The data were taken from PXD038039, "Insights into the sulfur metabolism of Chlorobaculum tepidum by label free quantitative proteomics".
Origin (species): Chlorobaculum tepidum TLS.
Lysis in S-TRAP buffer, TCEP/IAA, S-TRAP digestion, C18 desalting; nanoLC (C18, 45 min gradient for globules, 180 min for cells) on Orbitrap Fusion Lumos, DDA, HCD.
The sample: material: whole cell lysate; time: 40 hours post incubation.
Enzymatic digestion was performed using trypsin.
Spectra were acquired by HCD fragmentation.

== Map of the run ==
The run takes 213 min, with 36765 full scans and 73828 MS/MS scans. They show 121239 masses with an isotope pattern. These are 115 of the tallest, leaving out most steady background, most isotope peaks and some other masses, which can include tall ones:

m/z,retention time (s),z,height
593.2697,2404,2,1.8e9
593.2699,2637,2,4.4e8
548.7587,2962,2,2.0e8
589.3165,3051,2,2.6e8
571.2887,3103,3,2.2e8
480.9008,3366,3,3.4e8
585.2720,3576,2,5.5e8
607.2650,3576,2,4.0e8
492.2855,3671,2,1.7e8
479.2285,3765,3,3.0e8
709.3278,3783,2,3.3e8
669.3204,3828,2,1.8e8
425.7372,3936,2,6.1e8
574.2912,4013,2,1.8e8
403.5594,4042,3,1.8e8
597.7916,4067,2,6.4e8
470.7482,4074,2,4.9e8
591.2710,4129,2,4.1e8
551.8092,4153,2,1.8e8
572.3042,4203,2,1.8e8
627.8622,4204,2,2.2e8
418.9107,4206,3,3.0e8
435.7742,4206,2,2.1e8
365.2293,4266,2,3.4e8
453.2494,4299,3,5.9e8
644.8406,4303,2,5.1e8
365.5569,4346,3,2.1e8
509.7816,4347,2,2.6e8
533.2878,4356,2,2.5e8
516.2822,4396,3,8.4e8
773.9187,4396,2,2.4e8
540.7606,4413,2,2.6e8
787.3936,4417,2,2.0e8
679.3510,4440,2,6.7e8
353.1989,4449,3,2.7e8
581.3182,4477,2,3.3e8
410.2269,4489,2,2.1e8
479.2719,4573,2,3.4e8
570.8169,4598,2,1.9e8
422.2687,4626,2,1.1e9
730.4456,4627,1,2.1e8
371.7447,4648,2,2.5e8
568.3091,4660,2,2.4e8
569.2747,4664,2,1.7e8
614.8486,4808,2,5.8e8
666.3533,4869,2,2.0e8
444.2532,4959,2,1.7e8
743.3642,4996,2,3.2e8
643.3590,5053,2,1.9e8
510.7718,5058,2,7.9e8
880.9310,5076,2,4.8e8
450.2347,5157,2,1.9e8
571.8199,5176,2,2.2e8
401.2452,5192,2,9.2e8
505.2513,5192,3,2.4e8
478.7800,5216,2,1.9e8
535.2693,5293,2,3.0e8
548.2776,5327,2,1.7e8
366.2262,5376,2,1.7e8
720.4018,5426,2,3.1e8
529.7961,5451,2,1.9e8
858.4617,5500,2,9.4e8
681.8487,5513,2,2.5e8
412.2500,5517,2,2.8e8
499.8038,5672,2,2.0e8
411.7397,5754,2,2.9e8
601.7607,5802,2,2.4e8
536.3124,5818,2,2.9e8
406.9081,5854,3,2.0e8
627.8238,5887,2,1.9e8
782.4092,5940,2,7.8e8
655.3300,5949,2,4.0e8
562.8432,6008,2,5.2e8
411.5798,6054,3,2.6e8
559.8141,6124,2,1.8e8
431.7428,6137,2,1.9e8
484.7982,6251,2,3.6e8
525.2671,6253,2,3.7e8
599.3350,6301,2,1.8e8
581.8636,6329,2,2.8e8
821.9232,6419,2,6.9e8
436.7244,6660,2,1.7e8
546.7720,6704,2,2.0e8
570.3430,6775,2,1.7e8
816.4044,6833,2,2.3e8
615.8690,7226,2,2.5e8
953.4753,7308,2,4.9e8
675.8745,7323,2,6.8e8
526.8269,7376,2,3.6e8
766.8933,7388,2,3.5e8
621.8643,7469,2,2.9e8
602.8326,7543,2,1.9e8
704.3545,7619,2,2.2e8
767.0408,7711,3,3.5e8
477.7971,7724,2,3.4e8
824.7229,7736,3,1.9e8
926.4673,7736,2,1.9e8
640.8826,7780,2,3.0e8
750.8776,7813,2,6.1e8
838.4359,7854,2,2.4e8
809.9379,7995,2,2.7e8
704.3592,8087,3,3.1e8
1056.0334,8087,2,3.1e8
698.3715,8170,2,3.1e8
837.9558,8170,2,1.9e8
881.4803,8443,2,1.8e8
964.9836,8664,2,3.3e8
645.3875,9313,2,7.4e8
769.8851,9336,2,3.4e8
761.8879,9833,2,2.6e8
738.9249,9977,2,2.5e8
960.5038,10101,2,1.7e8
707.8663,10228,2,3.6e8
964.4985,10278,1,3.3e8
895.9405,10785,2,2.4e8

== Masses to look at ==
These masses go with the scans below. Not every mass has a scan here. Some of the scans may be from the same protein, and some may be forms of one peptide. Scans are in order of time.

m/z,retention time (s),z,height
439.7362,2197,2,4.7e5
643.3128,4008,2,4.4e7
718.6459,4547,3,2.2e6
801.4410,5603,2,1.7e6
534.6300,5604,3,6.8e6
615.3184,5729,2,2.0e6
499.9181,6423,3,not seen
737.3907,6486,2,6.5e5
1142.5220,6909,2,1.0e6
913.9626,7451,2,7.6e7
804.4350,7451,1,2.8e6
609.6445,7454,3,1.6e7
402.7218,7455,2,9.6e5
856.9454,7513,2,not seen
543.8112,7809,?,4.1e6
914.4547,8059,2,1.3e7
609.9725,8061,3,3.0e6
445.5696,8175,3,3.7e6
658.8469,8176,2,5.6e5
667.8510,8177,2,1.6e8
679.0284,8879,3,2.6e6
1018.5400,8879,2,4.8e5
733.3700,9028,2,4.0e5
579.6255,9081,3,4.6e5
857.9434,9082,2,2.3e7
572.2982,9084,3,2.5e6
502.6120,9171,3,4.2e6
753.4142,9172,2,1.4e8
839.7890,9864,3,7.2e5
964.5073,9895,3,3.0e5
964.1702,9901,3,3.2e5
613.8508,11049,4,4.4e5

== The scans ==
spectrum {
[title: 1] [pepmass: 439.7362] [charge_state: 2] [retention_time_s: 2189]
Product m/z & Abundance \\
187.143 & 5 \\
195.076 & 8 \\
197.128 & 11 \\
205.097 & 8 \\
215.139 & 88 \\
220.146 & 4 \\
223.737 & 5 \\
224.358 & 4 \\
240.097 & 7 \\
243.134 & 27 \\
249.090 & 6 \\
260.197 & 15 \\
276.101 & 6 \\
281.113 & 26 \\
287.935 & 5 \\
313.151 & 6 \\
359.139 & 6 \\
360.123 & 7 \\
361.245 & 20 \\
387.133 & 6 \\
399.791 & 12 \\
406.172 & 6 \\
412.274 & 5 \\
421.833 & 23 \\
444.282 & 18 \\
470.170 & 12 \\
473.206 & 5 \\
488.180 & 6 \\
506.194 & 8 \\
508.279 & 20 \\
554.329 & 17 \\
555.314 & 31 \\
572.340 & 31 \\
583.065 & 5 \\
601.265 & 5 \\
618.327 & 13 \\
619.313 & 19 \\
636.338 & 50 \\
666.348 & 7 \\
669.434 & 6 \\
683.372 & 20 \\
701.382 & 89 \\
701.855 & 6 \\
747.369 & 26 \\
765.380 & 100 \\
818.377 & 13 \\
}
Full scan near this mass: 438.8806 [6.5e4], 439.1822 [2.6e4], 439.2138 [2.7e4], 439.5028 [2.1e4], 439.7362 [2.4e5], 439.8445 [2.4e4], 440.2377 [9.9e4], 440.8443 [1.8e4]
Suggested sequence: IEQM[Oxidation]TLK
Posterior probability: 0.99
Runners-up: none
From: Large ribosomal subunit protein bL9 (rplI, Q8KAM4)
Fragment assignments:
260.197: y2
361.245: y3
508.279: y4
636.338: y5
765.380: y6
243.134: b2
444.282: y4-CH4SO
572.340: y5-CH4SO
618.327: y5-H2O
619.313: y5-NH3
701.382: y6-CH4SO
747.369: y6-H2O
601.265: b5-H2O
215.139: a2
249.090: int. M[Oxidation]T
276.101: int. QM[Oxidation]
506.194: int. EQM[Oxidation]T

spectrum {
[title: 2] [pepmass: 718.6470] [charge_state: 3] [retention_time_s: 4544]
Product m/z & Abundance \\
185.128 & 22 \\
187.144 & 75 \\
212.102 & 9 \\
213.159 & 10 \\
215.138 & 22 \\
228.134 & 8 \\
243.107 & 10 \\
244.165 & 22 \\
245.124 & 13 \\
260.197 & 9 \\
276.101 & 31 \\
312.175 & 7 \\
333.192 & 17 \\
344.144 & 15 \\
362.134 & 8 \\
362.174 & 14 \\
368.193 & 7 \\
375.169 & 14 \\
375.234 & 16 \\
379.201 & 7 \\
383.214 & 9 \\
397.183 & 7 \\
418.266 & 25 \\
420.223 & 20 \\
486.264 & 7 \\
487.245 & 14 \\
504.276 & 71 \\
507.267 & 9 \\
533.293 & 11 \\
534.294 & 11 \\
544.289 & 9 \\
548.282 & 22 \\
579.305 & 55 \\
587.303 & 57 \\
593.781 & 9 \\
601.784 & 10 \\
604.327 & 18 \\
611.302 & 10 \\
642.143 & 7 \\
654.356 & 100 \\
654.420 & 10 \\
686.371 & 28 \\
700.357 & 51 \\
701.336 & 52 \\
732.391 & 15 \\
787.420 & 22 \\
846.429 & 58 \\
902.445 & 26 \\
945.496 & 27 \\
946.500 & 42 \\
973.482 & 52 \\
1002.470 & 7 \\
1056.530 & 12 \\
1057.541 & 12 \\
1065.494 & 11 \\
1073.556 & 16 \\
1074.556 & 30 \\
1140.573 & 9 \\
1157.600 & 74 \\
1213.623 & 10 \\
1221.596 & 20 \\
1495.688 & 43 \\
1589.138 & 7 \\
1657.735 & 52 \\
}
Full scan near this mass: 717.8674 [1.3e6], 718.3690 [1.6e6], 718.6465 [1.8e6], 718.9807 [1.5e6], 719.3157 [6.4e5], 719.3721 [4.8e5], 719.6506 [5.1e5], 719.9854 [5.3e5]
Suggested sequence: no peptide assigned
Several fragments fit a peptide of similar m/z: TLM[Oxidation]QVNQADSALK (2+, m/z 717.87): b2 215.138, y2 260.197, b3 362.174, y4 418.266, y5 533.293, y6 604.327, y7 732.391, y8 846.429, b8 902.445, y9 945.496, y10 1073.556

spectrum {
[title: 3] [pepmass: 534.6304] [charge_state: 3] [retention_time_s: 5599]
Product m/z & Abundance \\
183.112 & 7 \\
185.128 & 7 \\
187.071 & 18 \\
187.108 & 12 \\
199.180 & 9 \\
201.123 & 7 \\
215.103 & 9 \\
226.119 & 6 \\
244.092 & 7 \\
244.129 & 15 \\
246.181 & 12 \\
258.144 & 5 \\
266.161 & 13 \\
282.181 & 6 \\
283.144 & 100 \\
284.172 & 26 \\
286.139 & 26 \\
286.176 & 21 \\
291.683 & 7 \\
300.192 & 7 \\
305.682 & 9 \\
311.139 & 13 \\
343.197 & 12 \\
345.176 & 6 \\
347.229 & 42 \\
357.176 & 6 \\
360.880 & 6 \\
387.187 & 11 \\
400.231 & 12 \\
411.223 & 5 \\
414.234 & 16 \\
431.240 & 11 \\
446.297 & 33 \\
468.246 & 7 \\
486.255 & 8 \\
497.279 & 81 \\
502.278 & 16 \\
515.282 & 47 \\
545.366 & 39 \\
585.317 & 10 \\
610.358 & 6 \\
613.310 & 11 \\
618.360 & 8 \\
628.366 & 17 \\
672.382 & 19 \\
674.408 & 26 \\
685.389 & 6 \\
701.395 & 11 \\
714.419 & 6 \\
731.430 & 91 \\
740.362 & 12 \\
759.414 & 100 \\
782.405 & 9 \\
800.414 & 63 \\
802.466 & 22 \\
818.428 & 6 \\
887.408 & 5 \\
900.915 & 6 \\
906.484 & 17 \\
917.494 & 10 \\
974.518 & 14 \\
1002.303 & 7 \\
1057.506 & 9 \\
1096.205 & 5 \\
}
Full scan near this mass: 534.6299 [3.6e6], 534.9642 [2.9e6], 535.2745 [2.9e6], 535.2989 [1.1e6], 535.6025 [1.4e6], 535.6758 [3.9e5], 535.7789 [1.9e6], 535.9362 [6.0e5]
Suggested sequence: KDVATLGDAGEVVTVK
Posterior probability: 0.99
Runners-up: none
From: Large ribosomal subunit protein bL9 (rplI, Q8KAM4)
Fragment assignments:
246.181: y2
347.229: y3
446.297: y4
545.366: y5
674.408: y6
731.430: y7
802.466: y8
917.494: y9
974.518: y10
244.129: b2
343.197: b3
414.234: b4
515.282: b5
258.144: b5++
628.366: b6
685.389: b7
800.414: b8
1057.506: b11
226.119: b2-H2O
610.358: b6-H2O
305.682: b6-H2O++
782.405: b8-H2O
183.112: int. VT-H2O
187.071: int. DA
187.108: int. DV-CO
201.123: int. VT
215.103: int. DV
244.092: int. GDA
282.181: int. VVT-H2O
286.139: int. DVA
286.176: int. ATL
300.192: int. VVT
357.176: int. LGDA
387.187: int. DVAT

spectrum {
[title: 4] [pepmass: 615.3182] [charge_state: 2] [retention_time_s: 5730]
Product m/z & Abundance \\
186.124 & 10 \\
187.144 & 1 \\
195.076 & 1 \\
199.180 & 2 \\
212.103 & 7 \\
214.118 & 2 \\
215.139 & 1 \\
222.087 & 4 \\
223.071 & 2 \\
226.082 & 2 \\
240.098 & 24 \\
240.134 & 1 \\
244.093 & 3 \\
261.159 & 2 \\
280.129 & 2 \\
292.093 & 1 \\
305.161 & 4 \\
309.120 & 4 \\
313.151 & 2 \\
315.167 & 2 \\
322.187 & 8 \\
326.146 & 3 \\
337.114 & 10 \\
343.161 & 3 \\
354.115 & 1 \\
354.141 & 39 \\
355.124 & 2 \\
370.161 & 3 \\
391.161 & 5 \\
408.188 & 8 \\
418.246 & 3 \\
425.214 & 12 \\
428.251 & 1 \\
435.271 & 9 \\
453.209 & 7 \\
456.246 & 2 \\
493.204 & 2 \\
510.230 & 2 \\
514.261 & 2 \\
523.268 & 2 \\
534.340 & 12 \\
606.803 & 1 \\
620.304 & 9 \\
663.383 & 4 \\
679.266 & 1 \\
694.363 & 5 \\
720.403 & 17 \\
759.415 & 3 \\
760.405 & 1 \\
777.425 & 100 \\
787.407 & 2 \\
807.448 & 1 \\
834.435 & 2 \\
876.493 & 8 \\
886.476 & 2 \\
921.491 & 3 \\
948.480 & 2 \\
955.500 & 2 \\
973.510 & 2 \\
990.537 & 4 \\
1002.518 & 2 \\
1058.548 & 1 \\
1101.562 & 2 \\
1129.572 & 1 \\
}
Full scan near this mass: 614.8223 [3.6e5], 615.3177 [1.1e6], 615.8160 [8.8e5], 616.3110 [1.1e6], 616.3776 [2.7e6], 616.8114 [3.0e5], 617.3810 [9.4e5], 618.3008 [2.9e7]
Suggested sequence: [Glu->pyro-Glu]-EQNVGGEVLFR
Posterior probability: 0.75
Runners-up: none
From: Small ribosomal subunit protein uS8 (rpsH, P59031), if the peptide is right
Fragment assignments:
322.187: y2
435.271: y3
534.340: y4
663.383: y5
720.403: y6
777.425: y7
876.493: y8
990.537: y9
240.098: b2
354.141: b3
453.209: b4
510.230: b5
305.161: y2-NH3
418.246: y3-NH3
759.415: y7-H2O
760.405: y7-NH3
973.510: y9-NH3
1101.562: y10-NH3
222.087: b2-H2O
223.071: b2-NH3
337.114: b3-NH3
493.204: b5-NH3
679.266: b7-NH3
212.103: a2
326.146: a3
425.214: a4
606.803: precursor-NH3++
186.124: int. NV-CO
214.118: int. NV
226.082: int. GGE-H2O
244.093: int. GGE
261.159: int. LF
343.161: int. VGGE

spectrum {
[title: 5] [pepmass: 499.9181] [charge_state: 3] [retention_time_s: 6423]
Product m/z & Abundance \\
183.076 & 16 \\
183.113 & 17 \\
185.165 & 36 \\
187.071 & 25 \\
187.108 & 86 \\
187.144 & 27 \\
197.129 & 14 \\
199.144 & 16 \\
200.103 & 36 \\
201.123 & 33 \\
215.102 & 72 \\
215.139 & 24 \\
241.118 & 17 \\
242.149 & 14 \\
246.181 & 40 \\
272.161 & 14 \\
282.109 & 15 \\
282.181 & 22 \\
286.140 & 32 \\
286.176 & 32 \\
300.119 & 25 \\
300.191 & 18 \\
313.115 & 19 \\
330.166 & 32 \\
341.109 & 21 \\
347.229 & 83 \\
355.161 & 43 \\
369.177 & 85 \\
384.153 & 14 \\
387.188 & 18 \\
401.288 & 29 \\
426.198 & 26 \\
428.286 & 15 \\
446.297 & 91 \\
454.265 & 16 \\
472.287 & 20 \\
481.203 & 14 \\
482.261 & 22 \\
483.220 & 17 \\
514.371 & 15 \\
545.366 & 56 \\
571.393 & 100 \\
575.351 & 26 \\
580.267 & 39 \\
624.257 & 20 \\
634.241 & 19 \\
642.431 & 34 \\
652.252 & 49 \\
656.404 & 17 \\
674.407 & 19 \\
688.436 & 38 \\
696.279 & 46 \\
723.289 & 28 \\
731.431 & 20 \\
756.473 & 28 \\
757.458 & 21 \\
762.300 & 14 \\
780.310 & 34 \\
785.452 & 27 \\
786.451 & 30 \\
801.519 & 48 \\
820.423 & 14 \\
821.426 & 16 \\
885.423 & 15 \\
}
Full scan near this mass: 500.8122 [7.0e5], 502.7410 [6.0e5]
Against scan 3, the neutral mass is about 104.14 Da lighter. The peaks in common include scan 3's y2, y3, y4, y5, y6 and y7. Moved by the same mass: scan 3's b8 to 696.279 (b7 here).
Suggested sequence: DVATLGDAGEVVTVK + an aluminium ion in place of three protons (+23.958 Da) (site open)
Posterior probability: 0.90
Runners-up: none
From: Large ribosomal subunit protein bL9 (rplI, Q8KAM4)
Fragment assignments:
246.181: y2
347.229: y3
446.297: y4
545.366: y5
674.407: y6
731.431: y7
215.102: b2
286.140: b3
387.188: b4
696.279: b7
428.286: y4-H2O
215.139: y4-NH3++
656.404: y6-H2O
369.177: b4-H2O
482.261: b5-H2O
187.108: a2
272.161: int. VAT
282.181: int. VVT-H2O
286.176: int. ATL
300.191: int. VVT

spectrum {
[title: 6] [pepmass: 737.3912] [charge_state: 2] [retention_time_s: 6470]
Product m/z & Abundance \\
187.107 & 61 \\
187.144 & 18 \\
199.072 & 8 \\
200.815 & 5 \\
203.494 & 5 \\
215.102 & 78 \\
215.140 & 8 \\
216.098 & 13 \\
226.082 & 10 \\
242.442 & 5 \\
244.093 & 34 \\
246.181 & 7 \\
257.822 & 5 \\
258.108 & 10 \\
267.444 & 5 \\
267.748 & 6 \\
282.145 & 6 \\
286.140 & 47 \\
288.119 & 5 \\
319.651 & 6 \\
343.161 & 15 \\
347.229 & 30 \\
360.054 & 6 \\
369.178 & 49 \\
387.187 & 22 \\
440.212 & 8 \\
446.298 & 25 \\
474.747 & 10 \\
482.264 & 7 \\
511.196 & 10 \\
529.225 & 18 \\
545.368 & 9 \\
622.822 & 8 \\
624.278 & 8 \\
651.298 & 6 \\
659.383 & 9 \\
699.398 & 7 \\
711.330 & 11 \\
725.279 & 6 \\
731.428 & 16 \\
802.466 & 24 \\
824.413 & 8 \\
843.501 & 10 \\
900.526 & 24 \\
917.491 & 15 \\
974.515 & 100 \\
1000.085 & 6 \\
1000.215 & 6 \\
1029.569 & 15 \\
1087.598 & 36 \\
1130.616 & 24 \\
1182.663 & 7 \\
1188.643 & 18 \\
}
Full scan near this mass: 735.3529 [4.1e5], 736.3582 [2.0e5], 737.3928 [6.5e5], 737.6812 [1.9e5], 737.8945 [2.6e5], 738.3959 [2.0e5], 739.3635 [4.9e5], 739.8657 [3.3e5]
Relative to scan 5, this peptide measures about 23.96 Da lighter. Shared peaks include scan 5's b2, b3, b4, y2, y3, y4, y5 and y7.
Suggested sequence: DVATLGDAGEVVTVK
Posterior probability: 0.99
Runners-up: none
From: Large ribosomal subunit protein bL9 (rplI, Q8KAM4)
Fragment assignments:
246.181: y2
347.229: y3
446.298: y4
545.368: y5
731.428: y7
802.466: y8
917.491: y9
974.515: y10
1087.598: y11
1188.643: y12
215.102: b2
286.140: b3
387.187: b4
369.178: b4-H2O
482.264: b5-H2O
187.107: a2
187.144: int. TL-CO
215.140: int. TL
258.108: int. AGE
Another precursor seems to contribute: NEVTEGAISNVLAR (2+, m/z 736.89): b2 244.093, b3 343.161, y6 659.383, y8 843.501, y9 900.526, y10 1029.569, y11 1130.616

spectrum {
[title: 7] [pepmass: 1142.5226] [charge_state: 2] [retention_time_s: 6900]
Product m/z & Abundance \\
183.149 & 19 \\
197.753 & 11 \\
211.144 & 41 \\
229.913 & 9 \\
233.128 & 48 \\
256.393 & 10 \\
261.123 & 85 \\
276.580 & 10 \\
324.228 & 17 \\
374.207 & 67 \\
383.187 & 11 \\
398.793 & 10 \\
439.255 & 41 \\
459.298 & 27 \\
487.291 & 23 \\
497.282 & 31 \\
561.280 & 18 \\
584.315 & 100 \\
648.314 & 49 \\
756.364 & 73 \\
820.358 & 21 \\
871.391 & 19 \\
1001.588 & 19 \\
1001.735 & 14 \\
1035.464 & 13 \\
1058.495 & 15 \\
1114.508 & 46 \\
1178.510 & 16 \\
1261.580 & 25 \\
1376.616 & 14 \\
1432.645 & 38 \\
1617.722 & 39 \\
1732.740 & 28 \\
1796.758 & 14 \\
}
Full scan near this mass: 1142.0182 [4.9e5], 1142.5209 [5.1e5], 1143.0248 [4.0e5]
Suggested sequence: no confident match

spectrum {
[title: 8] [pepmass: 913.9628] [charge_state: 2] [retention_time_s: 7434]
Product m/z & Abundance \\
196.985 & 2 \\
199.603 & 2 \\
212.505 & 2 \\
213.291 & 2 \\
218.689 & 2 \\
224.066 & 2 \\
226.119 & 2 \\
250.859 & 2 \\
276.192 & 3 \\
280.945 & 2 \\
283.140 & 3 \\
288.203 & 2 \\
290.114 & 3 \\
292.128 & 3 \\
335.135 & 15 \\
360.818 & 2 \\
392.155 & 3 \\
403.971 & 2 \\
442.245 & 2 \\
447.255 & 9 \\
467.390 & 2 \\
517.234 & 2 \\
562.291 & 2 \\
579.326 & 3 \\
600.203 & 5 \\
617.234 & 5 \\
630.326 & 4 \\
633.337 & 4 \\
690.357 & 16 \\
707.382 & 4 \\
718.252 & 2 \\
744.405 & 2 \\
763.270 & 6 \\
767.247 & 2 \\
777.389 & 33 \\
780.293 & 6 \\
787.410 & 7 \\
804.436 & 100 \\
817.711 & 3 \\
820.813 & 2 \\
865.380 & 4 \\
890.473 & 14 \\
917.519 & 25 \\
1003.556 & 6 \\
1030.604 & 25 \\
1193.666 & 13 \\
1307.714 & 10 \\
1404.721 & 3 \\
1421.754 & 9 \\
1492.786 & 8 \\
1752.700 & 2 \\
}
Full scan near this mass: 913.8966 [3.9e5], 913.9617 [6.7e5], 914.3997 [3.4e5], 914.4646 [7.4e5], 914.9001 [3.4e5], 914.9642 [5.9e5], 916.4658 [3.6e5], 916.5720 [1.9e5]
Suggested sequence: NGYANNYLIPQGYAIR
Posterior probability: 0.99
Runners-up: none
From: Large ribosomal subunit protein bL9 (rplI, Q8KAM4)
Fragment assignments:
288.203: y2
579.326: y5
707.382: y6
804.436: y7
917.519: y8
1030.604: y9
1193.666: y10
1307.714: y11
1421.754: y12
1492.786: y13
335.135: b3
690.357: y6-NH3
787.410: y7-NH3
1404.721: y12-NH3
617.234: b6-NH3
780.293: b7-NH3
226.119: int. PQ
283.140: int. PQG
292.128: int. GYA
392.155: int. NNY
630.326: int. PQGYAI

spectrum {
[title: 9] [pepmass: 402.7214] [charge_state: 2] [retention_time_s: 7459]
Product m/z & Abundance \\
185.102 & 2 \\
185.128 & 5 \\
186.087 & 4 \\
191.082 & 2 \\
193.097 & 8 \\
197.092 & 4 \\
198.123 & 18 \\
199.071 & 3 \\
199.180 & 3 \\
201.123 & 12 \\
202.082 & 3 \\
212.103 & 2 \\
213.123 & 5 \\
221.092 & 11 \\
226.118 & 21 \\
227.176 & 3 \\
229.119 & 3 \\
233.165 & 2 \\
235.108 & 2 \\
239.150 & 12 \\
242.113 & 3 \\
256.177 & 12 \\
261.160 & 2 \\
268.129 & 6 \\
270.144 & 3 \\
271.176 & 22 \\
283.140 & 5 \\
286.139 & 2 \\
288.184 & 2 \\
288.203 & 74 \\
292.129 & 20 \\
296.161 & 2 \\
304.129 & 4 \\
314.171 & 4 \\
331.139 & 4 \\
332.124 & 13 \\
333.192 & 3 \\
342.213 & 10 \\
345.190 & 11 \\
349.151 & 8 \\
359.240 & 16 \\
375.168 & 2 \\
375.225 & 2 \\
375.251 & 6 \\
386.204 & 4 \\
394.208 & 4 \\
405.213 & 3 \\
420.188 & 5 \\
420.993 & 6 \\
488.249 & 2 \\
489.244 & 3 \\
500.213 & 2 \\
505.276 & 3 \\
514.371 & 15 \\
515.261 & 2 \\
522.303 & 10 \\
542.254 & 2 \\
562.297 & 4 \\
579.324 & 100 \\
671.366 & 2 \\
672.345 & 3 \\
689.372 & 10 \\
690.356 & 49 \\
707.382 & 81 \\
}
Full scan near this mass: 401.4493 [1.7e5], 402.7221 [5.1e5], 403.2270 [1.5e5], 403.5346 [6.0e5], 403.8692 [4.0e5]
Against scan 8, this peptide measures about 1022.48 Da lighter. Shared peaks include scan 8's y2, y5 and y6.
Suggested sequence: PQGYAIR
Posterior probability: 0.99
Runners-up: none
From: Large ribosomal subunit protein bL9 (rplI, Q8KAM4)
Fragment assignments:
288.203: y2
359.240: y3
522.303: y4
579.324: y5
707.382: y6
226.118: b2
283.140: b3
271.176: y2-NH3
342.213: y3-NH3
505.276: y4-NH3
562.297: y5-NH3
690.356: y6-NH3
500.213: b5-NH3
198.123: a2
394.208: precursor-NH3++
185.128: int. AI
186.087: int. QG
193.097: int. GY-CO
221.092: int. GY
235.108: int. YA
292.129: int. GYA
349.151: int. QGY
405.213: int. GYAI
420.188: int. QGYA

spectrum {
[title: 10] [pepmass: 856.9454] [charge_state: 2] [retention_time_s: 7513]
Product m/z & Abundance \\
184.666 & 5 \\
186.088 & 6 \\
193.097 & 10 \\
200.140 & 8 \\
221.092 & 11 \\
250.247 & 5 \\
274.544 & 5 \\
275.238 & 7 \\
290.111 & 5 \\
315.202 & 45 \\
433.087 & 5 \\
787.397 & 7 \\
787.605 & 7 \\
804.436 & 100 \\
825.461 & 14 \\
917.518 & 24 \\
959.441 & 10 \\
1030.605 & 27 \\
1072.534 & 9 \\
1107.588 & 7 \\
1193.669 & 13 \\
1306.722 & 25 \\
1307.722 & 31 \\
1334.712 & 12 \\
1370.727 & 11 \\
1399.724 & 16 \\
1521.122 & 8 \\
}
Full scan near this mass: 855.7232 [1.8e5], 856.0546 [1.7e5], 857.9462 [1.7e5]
Compared with scan 8, this peptide measures about 114.03 Da lighter. Recurring here: scan 8's y7, y8, y9, y10 and y11.
Suggested sequence: GYANNYLIPQGYAIR
Posterior probability: 0.90
Runners-up: none
From: Large ribosomal subunit protein bL9 (rplI, Q8KAM4)
Fragment assignments:
804.436: y7
917.518: y8
1030.605: y9
1193.669: y10
1307.722: y11
221.092: b2
193.097: a2
186.088: int. AN

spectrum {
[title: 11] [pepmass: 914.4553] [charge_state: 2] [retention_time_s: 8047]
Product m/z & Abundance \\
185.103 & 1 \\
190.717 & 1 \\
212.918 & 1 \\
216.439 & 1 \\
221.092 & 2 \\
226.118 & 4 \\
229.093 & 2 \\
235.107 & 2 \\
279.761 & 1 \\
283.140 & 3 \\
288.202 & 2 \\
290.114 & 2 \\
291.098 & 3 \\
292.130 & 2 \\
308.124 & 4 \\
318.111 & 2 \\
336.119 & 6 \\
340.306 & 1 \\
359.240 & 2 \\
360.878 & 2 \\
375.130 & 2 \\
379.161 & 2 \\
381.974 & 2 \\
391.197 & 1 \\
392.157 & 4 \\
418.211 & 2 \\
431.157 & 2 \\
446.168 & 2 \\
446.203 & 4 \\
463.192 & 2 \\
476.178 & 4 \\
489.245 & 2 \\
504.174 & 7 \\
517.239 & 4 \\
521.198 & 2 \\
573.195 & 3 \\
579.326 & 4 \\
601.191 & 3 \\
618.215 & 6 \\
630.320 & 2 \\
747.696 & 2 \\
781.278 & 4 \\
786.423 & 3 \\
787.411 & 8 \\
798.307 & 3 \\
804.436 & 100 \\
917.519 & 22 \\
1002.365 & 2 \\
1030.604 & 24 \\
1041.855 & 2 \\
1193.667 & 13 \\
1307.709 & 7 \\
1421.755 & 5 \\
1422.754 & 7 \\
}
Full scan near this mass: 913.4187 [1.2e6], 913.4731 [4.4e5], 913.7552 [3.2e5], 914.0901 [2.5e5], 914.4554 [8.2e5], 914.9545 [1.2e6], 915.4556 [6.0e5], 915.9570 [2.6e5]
Compared with scan 8, the neutral mass is about 0.98 Da heavier. The peaks in common include that scan's y2, y5, y7, y8, y9, y10, y11 and y12. Moved by the same mass: scan 8's b3 to 336.119.
Suggested sequence: N[Deamidated]GYANNYLIPQGYAIR
Posterior probability: 0.95
Runners-up: none
From: Large ribosomal subunit protein bL9 (rplI, Q8KAM4)
Fragment assignments:
288.202: y2
359.240: y3
579.326: y5
804.436: y7
917.519: y8
1030.604: y9
1193.667: y10
1307.709: y11
1421.755: y12
336.119: b3
521.198: b5
798.307: b7
787.411: y7-NH3
318.111: b3-H2O
504.174: b5-NH3
618.215: b6-NH3
781.278: b7-NH3
308.124: a3
221.092: int. GY
226.118: int. PQ
229.093: int. NN
235.107: int. YA
283.140: int. PQG
292.130: int. GYA
391.197: int. NYL
392.157: int. NNY
446.203: int. PQGY
463.192: int. YANN
517.239: int. PQGYA
630.320: int. PQGYAI
1422.754: y12 isotope

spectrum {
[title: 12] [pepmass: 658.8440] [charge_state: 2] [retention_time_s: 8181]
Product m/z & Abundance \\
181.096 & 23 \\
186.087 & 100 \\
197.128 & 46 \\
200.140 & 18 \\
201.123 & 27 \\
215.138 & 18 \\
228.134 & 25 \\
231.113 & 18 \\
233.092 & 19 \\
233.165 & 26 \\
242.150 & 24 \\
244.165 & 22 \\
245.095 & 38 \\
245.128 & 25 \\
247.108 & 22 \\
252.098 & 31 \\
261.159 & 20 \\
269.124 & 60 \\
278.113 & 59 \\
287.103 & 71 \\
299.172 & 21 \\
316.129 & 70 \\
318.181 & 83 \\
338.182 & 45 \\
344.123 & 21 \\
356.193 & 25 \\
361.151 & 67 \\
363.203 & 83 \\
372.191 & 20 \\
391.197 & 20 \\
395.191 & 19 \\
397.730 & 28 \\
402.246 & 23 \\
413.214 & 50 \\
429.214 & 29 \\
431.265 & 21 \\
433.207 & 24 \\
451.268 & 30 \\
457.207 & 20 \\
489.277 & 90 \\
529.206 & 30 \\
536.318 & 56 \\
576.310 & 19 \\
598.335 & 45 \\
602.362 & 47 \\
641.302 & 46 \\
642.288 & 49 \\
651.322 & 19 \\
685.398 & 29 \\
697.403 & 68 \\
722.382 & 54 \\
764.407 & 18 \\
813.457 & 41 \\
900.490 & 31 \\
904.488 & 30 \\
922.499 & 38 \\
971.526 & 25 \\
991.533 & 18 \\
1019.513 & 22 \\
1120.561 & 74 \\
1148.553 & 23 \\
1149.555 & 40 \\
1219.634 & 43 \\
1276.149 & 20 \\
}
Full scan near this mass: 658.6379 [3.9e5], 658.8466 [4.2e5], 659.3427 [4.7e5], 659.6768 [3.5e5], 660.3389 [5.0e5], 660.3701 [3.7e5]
Suggested sequence: PVTD[Dehydrated]SIADFITR
Posterior probability: 0.75
Runners-up: PVT[Dehydrated]DSIADFITR - 0.10
These differ only in where the modification sits.
From: Small ribosomal subunit protein uS8 (rpsH, P59031)
Fragment assignments (top candidate):
536.318: y4
722.382: y6
922.499: y8
1019.513: y9
1120.561: y10
1219.634: y11
197.128: b2
395.191: b4
904.488: y8-H2O

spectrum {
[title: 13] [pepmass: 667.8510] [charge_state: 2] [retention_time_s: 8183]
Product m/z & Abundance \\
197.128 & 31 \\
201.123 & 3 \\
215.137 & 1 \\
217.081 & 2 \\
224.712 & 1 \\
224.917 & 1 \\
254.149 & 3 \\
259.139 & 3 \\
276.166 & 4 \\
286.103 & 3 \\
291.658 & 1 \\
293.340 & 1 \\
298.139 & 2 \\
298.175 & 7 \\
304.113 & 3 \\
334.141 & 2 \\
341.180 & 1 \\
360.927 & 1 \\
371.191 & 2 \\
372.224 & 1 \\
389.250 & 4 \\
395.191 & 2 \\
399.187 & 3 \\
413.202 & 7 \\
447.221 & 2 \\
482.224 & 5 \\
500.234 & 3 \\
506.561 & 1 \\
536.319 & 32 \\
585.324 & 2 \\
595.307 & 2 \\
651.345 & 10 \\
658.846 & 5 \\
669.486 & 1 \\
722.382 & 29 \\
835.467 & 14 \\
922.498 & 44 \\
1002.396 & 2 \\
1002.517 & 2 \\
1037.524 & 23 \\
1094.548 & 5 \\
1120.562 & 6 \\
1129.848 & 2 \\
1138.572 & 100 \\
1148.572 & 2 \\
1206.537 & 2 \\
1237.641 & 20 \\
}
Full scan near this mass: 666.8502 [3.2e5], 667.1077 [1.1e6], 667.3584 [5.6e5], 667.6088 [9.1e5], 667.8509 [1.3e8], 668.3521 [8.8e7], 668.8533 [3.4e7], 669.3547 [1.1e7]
Suggested sequence: PVTDSIADFITR
Posterior probability: 0.99
Runners-up: none
From: Small ribosomal subunit protein uS8 (rpsH, P59031)
Fragment assignments:
276.166: y2
389.250: y3
536.319: y4
651.345: y5
722.382: y6
835.467: y7
922.498: y8
1037.524: y9
1138.572: y10
1237.641: y11
197.128: b2
298.175: b3
413.202: b4
500.234: b5
259.139: y2-NH3
372.224: y3-NH3
1120.562: y10-H2O
395.191: b4-H2O
482.224: b5-H2O
595.307: b6-H2O
658.846: precursor-H2O++
201.123: int. VT
215.137: int. IT
217.081: int. TD
286.103: int. TDS-H2O
304.113: int. TDS
334.141: int. ADF
447.221: int. IADF

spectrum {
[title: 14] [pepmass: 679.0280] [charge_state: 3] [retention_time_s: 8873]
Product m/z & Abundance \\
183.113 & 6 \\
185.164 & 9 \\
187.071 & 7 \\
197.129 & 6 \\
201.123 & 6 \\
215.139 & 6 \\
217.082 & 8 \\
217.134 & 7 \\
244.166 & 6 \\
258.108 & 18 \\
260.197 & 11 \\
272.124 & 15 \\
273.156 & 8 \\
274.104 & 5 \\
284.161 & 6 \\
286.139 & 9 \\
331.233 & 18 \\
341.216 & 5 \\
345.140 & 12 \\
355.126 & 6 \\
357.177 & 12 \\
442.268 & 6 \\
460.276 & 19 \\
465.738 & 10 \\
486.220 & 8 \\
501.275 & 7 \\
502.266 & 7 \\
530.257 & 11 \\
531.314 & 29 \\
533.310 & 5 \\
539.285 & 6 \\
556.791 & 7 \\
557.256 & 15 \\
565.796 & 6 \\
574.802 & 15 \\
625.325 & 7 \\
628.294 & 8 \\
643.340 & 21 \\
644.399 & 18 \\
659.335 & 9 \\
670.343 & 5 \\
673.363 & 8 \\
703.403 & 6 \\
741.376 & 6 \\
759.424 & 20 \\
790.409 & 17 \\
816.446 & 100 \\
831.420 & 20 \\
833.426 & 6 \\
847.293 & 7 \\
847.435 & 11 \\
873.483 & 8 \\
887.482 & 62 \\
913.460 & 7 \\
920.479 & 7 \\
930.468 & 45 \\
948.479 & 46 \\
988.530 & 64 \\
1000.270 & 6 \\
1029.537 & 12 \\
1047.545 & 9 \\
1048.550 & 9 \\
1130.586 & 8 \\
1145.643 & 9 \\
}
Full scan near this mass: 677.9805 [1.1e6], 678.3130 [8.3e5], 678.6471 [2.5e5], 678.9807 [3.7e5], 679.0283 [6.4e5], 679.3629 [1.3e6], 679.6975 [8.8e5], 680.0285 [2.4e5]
Suggested sequence: AGESGKLFGTVTAGDIAEALK
Posterior probability: 0.99
Runners-up: none
From: Large ribosomal subunit protein bL9 (rplI, Q8KAM4)
Fragment assignments:
260.197: y2
331.233: y3
460.276: y4
531.314: y5
644.399: y6
759.424: y7
816.446: y8
887.482: y9
988.530: y10
258.108: b3
345.140: b4
530.257: b6
643.340: b7
790.409: b8
847.435: b9
948.479: b10
1047.545: b11
574.802: b12++
442.268: y4-H2O
625.325: b7-H2O
930.468: b10-H2O
465.738: b10-H2O++
1029.537: b11-H2O
1130.586: b12-H2O
565.796: b12-H2O++
920.479: a10
183.113: int. TV-H2O
187.071: int. GE
201.123: int. TV
217.082: int. ES
272.124: int. AEA
273.156: int. SGK
274.104: int. GES
286.139: int. GDI
357.177: int. AGDI
1048.550: b11 isotope

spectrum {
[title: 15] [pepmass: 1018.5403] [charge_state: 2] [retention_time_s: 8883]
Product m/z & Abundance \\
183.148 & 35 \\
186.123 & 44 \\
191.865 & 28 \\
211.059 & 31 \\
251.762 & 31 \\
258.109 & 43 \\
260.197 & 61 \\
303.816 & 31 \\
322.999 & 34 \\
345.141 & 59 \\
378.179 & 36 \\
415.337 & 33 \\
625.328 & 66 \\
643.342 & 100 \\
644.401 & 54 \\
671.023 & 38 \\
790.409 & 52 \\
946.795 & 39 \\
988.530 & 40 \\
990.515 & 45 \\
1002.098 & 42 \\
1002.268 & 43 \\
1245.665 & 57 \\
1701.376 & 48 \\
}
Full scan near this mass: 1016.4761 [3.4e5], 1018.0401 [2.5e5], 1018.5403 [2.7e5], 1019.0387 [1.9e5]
Suggested sequence: AGESGKLFGTVTAGDIAEALK with an M+1 precursor
Posterior probability: 0.90
Runners-up: none
From: Large ribosomal subunit protein bL9 (rplI, Q8KAM4)
Fragment assignments:
260.197: y2
644.401: y6
988.530: y10
1245.665: y13
258.109: b3
345.141: b4
643.342: b7
790.409: b8
625.328: b7-H2O
186.123: int. GK

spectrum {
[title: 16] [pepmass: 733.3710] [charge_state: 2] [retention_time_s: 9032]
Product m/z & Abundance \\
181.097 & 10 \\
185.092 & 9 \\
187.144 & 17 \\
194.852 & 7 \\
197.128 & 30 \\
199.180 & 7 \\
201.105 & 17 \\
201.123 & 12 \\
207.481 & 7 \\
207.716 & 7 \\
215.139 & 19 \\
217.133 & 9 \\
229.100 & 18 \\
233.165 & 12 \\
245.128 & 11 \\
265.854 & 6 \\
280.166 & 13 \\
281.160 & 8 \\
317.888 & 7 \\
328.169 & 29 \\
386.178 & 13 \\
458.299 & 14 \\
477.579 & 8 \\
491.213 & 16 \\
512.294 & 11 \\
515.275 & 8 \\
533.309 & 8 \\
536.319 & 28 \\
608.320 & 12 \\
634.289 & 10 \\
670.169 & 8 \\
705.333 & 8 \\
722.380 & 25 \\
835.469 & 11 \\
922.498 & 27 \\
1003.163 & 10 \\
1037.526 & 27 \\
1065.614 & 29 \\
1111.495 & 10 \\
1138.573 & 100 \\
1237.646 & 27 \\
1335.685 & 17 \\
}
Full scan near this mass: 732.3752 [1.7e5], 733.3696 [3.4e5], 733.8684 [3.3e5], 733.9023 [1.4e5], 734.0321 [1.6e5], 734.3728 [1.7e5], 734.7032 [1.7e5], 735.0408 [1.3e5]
Against scan 13, this peptide measures about 131.04 Da heavier. The peaks in common include that scan's y4, y6, y7, y8, y9, y10 and y11. Moved by the same mass: that scan's b2 to 328.169 (b3 here).
Suggested sequence: MPVTDSIADFITR
Posterior probability: 0.99
Runners-up: none
From: Small ribosomal subunit protein uS8 (rpsH, P59031)
Fragment assignments:
536.319: y4
722.380: y6
835.469: y7
922.498: y8
1037.526: y9
1138.573: y10
1237.646: y11
229.100: b2
328.169: b3
201.105: a2
187.144: int. IT-CO
197.128: int. PV
201.123: int. VT
215.139: int. IT

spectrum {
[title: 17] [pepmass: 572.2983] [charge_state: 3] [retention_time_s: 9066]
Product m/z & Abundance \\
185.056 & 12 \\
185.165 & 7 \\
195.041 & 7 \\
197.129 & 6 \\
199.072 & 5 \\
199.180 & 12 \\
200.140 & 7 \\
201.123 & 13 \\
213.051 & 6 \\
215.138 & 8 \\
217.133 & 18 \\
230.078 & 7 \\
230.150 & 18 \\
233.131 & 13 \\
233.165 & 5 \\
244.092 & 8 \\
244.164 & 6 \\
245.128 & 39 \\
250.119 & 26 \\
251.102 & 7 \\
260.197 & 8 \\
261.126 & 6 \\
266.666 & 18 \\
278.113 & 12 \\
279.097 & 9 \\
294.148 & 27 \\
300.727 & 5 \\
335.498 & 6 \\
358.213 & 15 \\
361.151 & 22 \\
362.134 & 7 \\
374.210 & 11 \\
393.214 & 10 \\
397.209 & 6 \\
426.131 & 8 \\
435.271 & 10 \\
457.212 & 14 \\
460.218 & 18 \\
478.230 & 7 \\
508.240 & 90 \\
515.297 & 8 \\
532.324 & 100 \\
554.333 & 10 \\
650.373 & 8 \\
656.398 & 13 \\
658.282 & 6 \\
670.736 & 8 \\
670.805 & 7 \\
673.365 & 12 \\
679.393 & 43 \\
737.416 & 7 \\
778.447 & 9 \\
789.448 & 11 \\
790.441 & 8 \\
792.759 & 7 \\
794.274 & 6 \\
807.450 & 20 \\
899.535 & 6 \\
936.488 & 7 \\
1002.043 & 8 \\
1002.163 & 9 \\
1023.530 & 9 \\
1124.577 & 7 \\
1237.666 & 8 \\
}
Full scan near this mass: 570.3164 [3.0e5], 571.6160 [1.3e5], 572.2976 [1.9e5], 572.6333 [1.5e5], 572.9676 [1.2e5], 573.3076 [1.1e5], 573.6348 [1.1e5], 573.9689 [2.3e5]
Suggested sequence: NYTVITSEQFPFIR
Posterior probability: 0.99
Runners-up: none
From: Small ribosomal subunit protein uS8 (rpsH, P59031)
Fragment assignments:
435.271: y3
532.324: y4
266.666: y4++
679.393: y5
807.450: y6
936.488: y7
1023.530: y8
1124.577: y9
1237.666: y10
278.113: b2
478.230: b4
515.297: y4-NH3
361.151: b3-H2O
362.134: b3-NH3
460.218: b4-H2O
250.119: a2
358.213: int. PFI

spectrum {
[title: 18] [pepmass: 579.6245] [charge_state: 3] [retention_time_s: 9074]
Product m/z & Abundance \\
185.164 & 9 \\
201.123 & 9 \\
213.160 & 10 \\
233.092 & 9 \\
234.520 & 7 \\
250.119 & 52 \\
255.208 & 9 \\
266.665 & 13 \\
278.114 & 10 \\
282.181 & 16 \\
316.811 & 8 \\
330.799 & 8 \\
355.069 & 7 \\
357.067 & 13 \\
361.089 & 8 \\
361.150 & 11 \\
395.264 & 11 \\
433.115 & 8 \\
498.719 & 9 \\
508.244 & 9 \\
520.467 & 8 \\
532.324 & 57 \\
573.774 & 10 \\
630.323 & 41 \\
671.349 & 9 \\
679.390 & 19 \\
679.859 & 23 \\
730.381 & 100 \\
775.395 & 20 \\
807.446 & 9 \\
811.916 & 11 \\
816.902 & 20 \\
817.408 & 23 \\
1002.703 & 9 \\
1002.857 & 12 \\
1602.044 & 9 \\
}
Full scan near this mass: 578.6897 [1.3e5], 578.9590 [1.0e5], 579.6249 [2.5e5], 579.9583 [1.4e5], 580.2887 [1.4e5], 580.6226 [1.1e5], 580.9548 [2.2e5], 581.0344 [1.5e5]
Against scan 17, this peptide measures about 21.98 Da heavier. The peaks in common include scan 17's b2, y4, y4++, y5 and y6.
Suggested sequence: NYTVITSEQFPFIR with a sodium ion in place of a proton (+21.982 Da); the site is not settled
Posterior probability: 0.90
Runners-up: none
From: Small ribosomal subunit protein uS8 (rpsH, P59031)
Fragment assignments:
532.324: y4
266.665: y4++
679.390: y5
807.446: y6
573.774: y9++
630.323: y10++
679.859: y11++
730.381: y12++
811.916: y13++
278.114: b2
671.349: y11-NH3++
361.150: b3-H2O
250.119: a2
185.164: int. VI-CO
201.123: int. TV
213.160: int. VI

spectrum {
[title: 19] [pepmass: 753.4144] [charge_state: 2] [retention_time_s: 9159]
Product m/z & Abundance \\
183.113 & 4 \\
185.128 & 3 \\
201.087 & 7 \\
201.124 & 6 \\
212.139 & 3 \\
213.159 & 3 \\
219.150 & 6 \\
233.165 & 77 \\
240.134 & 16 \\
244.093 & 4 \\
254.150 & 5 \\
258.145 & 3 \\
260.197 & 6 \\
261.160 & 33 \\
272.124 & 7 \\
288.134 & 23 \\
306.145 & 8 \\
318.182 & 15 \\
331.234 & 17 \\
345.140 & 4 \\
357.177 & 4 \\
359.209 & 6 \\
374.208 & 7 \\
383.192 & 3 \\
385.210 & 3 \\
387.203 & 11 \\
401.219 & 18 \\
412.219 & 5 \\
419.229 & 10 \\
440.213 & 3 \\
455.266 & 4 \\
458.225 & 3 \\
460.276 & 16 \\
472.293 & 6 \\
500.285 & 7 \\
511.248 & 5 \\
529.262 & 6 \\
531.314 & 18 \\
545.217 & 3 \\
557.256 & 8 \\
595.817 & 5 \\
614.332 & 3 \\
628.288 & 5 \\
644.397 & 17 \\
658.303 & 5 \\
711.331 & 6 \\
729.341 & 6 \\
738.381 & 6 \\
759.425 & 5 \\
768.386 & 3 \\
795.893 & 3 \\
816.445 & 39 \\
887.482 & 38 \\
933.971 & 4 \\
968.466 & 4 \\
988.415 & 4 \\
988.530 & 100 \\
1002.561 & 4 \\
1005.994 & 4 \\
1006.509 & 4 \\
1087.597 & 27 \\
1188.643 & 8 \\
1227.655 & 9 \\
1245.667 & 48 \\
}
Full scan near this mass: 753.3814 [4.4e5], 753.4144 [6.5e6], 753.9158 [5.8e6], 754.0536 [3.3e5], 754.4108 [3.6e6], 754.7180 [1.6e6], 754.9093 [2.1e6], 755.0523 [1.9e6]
Compared with scan 14, the neutral mass is about 529.25 Da lighter. Recurring here: that scan's y3, y4, y5, y6, y7, y8, y9 and y10. Moved by the same mass: that scan's b8 to 261.160 (b2 here), b9 to 318.182 (b3 here), b10 to 419.229 (b4 here).
Suggested sequence: LFGTVTAGDIAEALK
Posterior probability: 0.99
Runners-up: none
From: Large ribosomal subunit protein bL9 (rplI, Q8KAM4)
Fragment assignments:
260.197: y2
331.234: y3
460.276: y4
531.314: y5
644.397: y6
759.425: y7
816.445: y8
887.482: y9
988.530: y10
1087.597: y11
1188.643: y12
1245.667: y13
261.160: b2
318.182: b3
419.229: b4
1227.655: y13-H2O
614.332: y13-H2O++
401.219: b4-H2O
500.285: b5-H2O
233.165: a2
183.113: int. TV-H2O
185.128: int. IA
201.087: int. AE
201.124: int. TV
240.134: int. GTV-H2O
244.093: int. AGD
258.145: int. GTV
272.124: int. AEA
288.134: int. FGT-H2O
306.145: int. FGT
345.140: int. TAGD
357.177: int. AGDI
385.210: int. IAEA

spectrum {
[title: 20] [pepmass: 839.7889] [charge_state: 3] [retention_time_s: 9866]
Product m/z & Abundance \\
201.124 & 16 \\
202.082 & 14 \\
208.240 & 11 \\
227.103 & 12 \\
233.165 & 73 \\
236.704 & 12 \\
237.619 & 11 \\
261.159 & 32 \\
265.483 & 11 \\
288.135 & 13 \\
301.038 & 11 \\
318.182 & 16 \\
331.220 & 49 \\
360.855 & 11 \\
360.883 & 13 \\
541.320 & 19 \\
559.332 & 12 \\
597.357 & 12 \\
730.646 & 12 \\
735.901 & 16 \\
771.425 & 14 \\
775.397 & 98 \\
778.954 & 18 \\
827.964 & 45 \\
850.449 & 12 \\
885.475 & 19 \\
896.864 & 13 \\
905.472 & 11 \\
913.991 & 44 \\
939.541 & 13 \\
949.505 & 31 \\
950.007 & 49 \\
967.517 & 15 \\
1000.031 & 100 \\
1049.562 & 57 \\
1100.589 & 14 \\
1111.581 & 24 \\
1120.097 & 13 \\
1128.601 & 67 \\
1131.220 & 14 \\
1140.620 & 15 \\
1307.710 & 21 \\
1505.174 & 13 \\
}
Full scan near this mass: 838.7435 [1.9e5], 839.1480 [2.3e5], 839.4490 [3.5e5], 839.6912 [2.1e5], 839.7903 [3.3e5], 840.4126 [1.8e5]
Suggested sequence: LFGTVTAGDIAEALKAQGVDIDRR with an M+1 precursor
Posterior probability: 0.99
Runners-up: none
From: Large ribosomal subunit protein bL9 (rplI, Q8KAM4)
Fragment assignments:
331.220: y2
559.332: y4
735.901: y13++
771.425: y14++
827.964: y15++
885.475: y16++
913.991: y17++
949.505: y18++
1000.031: y19++
1049.562: y20++
1128.601: y22++
261.159: b2
318.182: b3
541.320: y4-H2O
1140.620: y10-NH3
905.472: y17-NH3++
1120.097: y22-NH3++
233.165: a2
201.124: int. TV
950.007: y18++ isotope

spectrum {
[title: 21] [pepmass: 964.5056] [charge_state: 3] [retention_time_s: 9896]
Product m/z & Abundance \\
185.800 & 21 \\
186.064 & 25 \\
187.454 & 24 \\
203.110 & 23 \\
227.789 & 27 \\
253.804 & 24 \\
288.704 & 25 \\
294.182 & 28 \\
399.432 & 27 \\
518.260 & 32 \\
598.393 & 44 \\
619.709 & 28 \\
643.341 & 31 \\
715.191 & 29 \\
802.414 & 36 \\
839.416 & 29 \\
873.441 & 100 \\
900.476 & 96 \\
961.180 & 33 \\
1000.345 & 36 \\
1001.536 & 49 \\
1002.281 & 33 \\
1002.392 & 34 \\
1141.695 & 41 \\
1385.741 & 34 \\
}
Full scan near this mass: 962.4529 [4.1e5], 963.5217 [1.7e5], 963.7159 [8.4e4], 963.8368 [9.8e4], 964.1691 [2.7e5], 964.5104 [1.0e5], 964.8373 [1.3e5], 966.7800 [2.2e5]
Suggested sequence: AGESGKLFGTVTAGDIAEALKAQGVDIDR with an M+2 precursor
Posterior probability: 0.60
Runners-up: none
From: Large ribosomal subunit protein bL9 (rplI, Q8KAM4), if the peptide is right
Fragment assignments:
518.260: y4
802.414: y7
873.441: y8
1001.536: y9
1385.741: y13
643.341: b7

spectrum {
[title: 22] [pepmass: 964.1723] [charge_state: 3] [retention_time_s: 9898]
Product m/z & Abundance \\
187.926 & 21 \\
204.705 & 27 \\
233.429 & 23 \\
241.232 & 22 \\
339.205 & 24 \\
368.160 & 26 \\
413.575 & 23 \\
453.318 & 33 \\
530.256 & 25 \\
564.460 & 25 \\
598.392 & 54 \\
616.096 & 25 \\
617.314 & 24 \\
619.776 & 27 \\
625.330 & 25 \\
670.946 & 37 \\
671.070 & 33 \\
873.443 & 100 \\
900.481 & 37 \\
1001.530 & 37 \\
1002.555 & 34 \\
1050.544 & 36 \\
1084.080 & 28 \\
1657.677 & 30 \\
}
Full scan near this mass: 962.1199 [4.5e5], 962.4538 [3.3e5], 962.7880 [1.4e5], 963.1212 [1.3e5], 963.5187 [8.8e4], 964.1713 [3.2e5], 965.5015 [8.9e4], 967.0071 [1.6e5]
Suggested sequence: AGESGKLFGTVTAGDIAEALKAQGVDIDR with an M+1 precursor
Posterior probability: 0.60
Runners-up: none
From: Large ribosomal subunit protein bL9 (rplI, Q8KAM4), if the peptide is right
Fragment assignments:
617.314: y5
873.443: y8
1001.530: y9
1050.544: y21++
530.256: b6
625.330: b7-H2O

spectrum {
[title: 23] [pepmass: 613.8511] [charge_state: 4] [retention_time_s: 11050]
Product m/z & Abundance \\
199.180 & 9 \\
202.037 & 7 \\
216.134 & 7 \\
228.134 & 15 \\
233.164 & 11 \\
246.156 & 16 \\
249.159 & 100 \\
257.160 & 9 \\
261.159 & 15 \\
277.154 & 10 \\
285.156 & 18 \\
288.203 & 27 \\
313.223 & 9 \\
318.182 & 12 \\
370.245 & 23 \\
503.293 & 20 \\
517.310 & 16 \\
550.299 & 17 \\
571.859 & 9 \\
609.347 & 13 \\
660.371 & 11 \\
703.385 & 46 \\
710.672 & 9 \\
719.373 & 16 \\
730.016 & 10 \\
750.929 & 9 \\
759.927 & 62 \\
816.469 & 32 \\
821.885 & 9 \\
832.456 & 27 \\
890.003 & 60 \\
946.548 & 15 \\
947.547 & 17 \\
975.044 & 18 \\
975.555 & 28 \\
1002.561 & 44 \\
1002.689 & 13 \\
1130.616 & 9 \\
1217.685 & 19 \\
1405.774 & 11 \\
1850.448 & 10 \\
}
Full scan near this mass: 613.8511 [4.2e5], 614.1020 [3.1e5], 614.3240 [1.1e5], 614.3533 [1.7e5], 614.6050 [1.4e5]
Suggested sequence: YLGGLGLFILSTSKGILTDKEAR
Posterior probability: 0.99
Runners-up: none
From: Small ribosomal subunit protein uS8 (rpsH, P59031)
Fragment assignments:
246.156: y2
503.293: y4
719.373: y6
832.456: y7
1002.561: y9
1217.685: y11
609.347: y11++
1405.774: y13
703.385: y13++
759.927: y14++
816.469: y15++
890.003: y16++
946.548: y17++
277.154: b2
975.555: b19++
750.929: y14-H2O++
249.159: a2
216.134: int. SK
228.134: int. LGG
233.164: int. LF-CO
261.159: int. LF
285.156: int. GGLG
318.182: int. GLF

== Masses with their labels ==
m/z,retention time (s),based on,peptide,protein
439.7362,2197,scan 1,IEQM[Oxidation]TLK,rplI
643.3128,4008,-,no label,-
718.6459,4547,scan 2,no label,-
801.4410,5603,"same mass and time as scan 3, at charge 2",KDVATLGDAGEVVTVK,rplI
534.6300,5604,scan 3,KDVATLGDAGEVVTVK,rplI
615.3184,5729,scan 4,[Glu->pyro-Glu]-EQNVGGEVLFR (uncertain),"rpsH, if the peptide is right"
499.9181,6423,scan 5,DVATLGDAGEVVTVK with an aluminium ion in place of three protons (+23.958 Da) (unlocalised),rplI
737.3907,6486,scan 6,DVATLGDAGEVVTVK,rplI
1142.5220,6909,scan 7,no label,-
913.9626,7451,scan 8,NGYANNYLIPQGYAIR,rplI
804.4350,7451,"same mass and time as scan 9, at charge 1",PQGYAIR,rplI
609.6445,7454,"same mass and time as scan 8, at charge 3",NGYANNYLIPQGYAIR,rplI
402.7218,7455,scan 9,PQGYAIR,rplI
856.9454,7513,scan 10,GYANNYLIPQGYAIR,rplI
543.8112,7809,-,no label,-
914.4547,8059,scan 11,N[Deamidated]GYANNYLIPQGYAIR,rplI
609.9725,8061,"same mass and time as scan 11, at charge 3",N[Deamidated]GYANNYLIPQGYAIR,rplI
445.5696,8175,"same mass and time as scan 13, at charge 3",PVTDSIADFITR,rpsH
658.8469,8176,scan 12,PVTD[Dehydrated]SIADFITR (site uncertain),rpsH
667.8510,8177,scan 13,PVTDSIADFITR,rpsH
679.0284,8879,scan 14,AGESGKLFGTVTAGDIAEALK,rplI
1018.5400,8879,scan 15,AGESGKLFGTVTAGDIAEALK with an M+1 precursor,rplI
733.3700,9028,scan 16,MPVTDSIADFITR,rpsH
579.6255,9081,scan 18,"NYTVITSEQFPFIR and a sodium ion in place of a proton (+21.982 Da), position not fixed by the fragments",rpsH
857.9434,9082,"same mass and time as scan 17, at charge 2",NYTVITSEQFPFIR,rpsH
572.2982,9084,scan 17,NYTVITSEQFPFIR,rpsH
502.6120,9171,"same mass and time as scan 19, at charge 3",LFGTVTAGDIAEALK,rplI
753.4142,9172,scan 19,LFGTVTAGDIAEALK,rplI
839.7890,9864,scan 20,LFGTVTAGDIAEALKAQGVDIDRR with an M+1 precursor,rplI
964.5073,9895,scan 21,AGESGKLFGTVTAGDIAEALKAQGVDIDR with an M+2 precursor (uncertain),"rplI, if the peptide is right"
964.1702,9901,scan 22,AGESGKLFGTVTAGDIAEALKAQGVDIDR with an M+1 precursor (uncertain),"rplI, if the peptide is right"
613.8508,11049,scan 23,YLGGLGLFILSTSKGILTDKEAR,rpsH

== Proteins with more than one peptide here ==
- Scans 1, 3, 5, 6, 8, 9, 10, 11, 14, 15, 19 and 20: 9 peptides of Large ribosomal subunit protein bL9 (rplI, Q8KAM4). These scans cover residues 7-38, 72-78 and 83-112 of its 152 residues. Scans 21 and 22 may belong here too.
- Scans 12, 13, 16, 17, 18 and 23: 4 peptides of Small ribosomal subunit protein uS8 (rpsH, P59031). These scans cover residues 1-13, 48-61 and 96-118 of its 131 residues. Scan 4 may belong here too.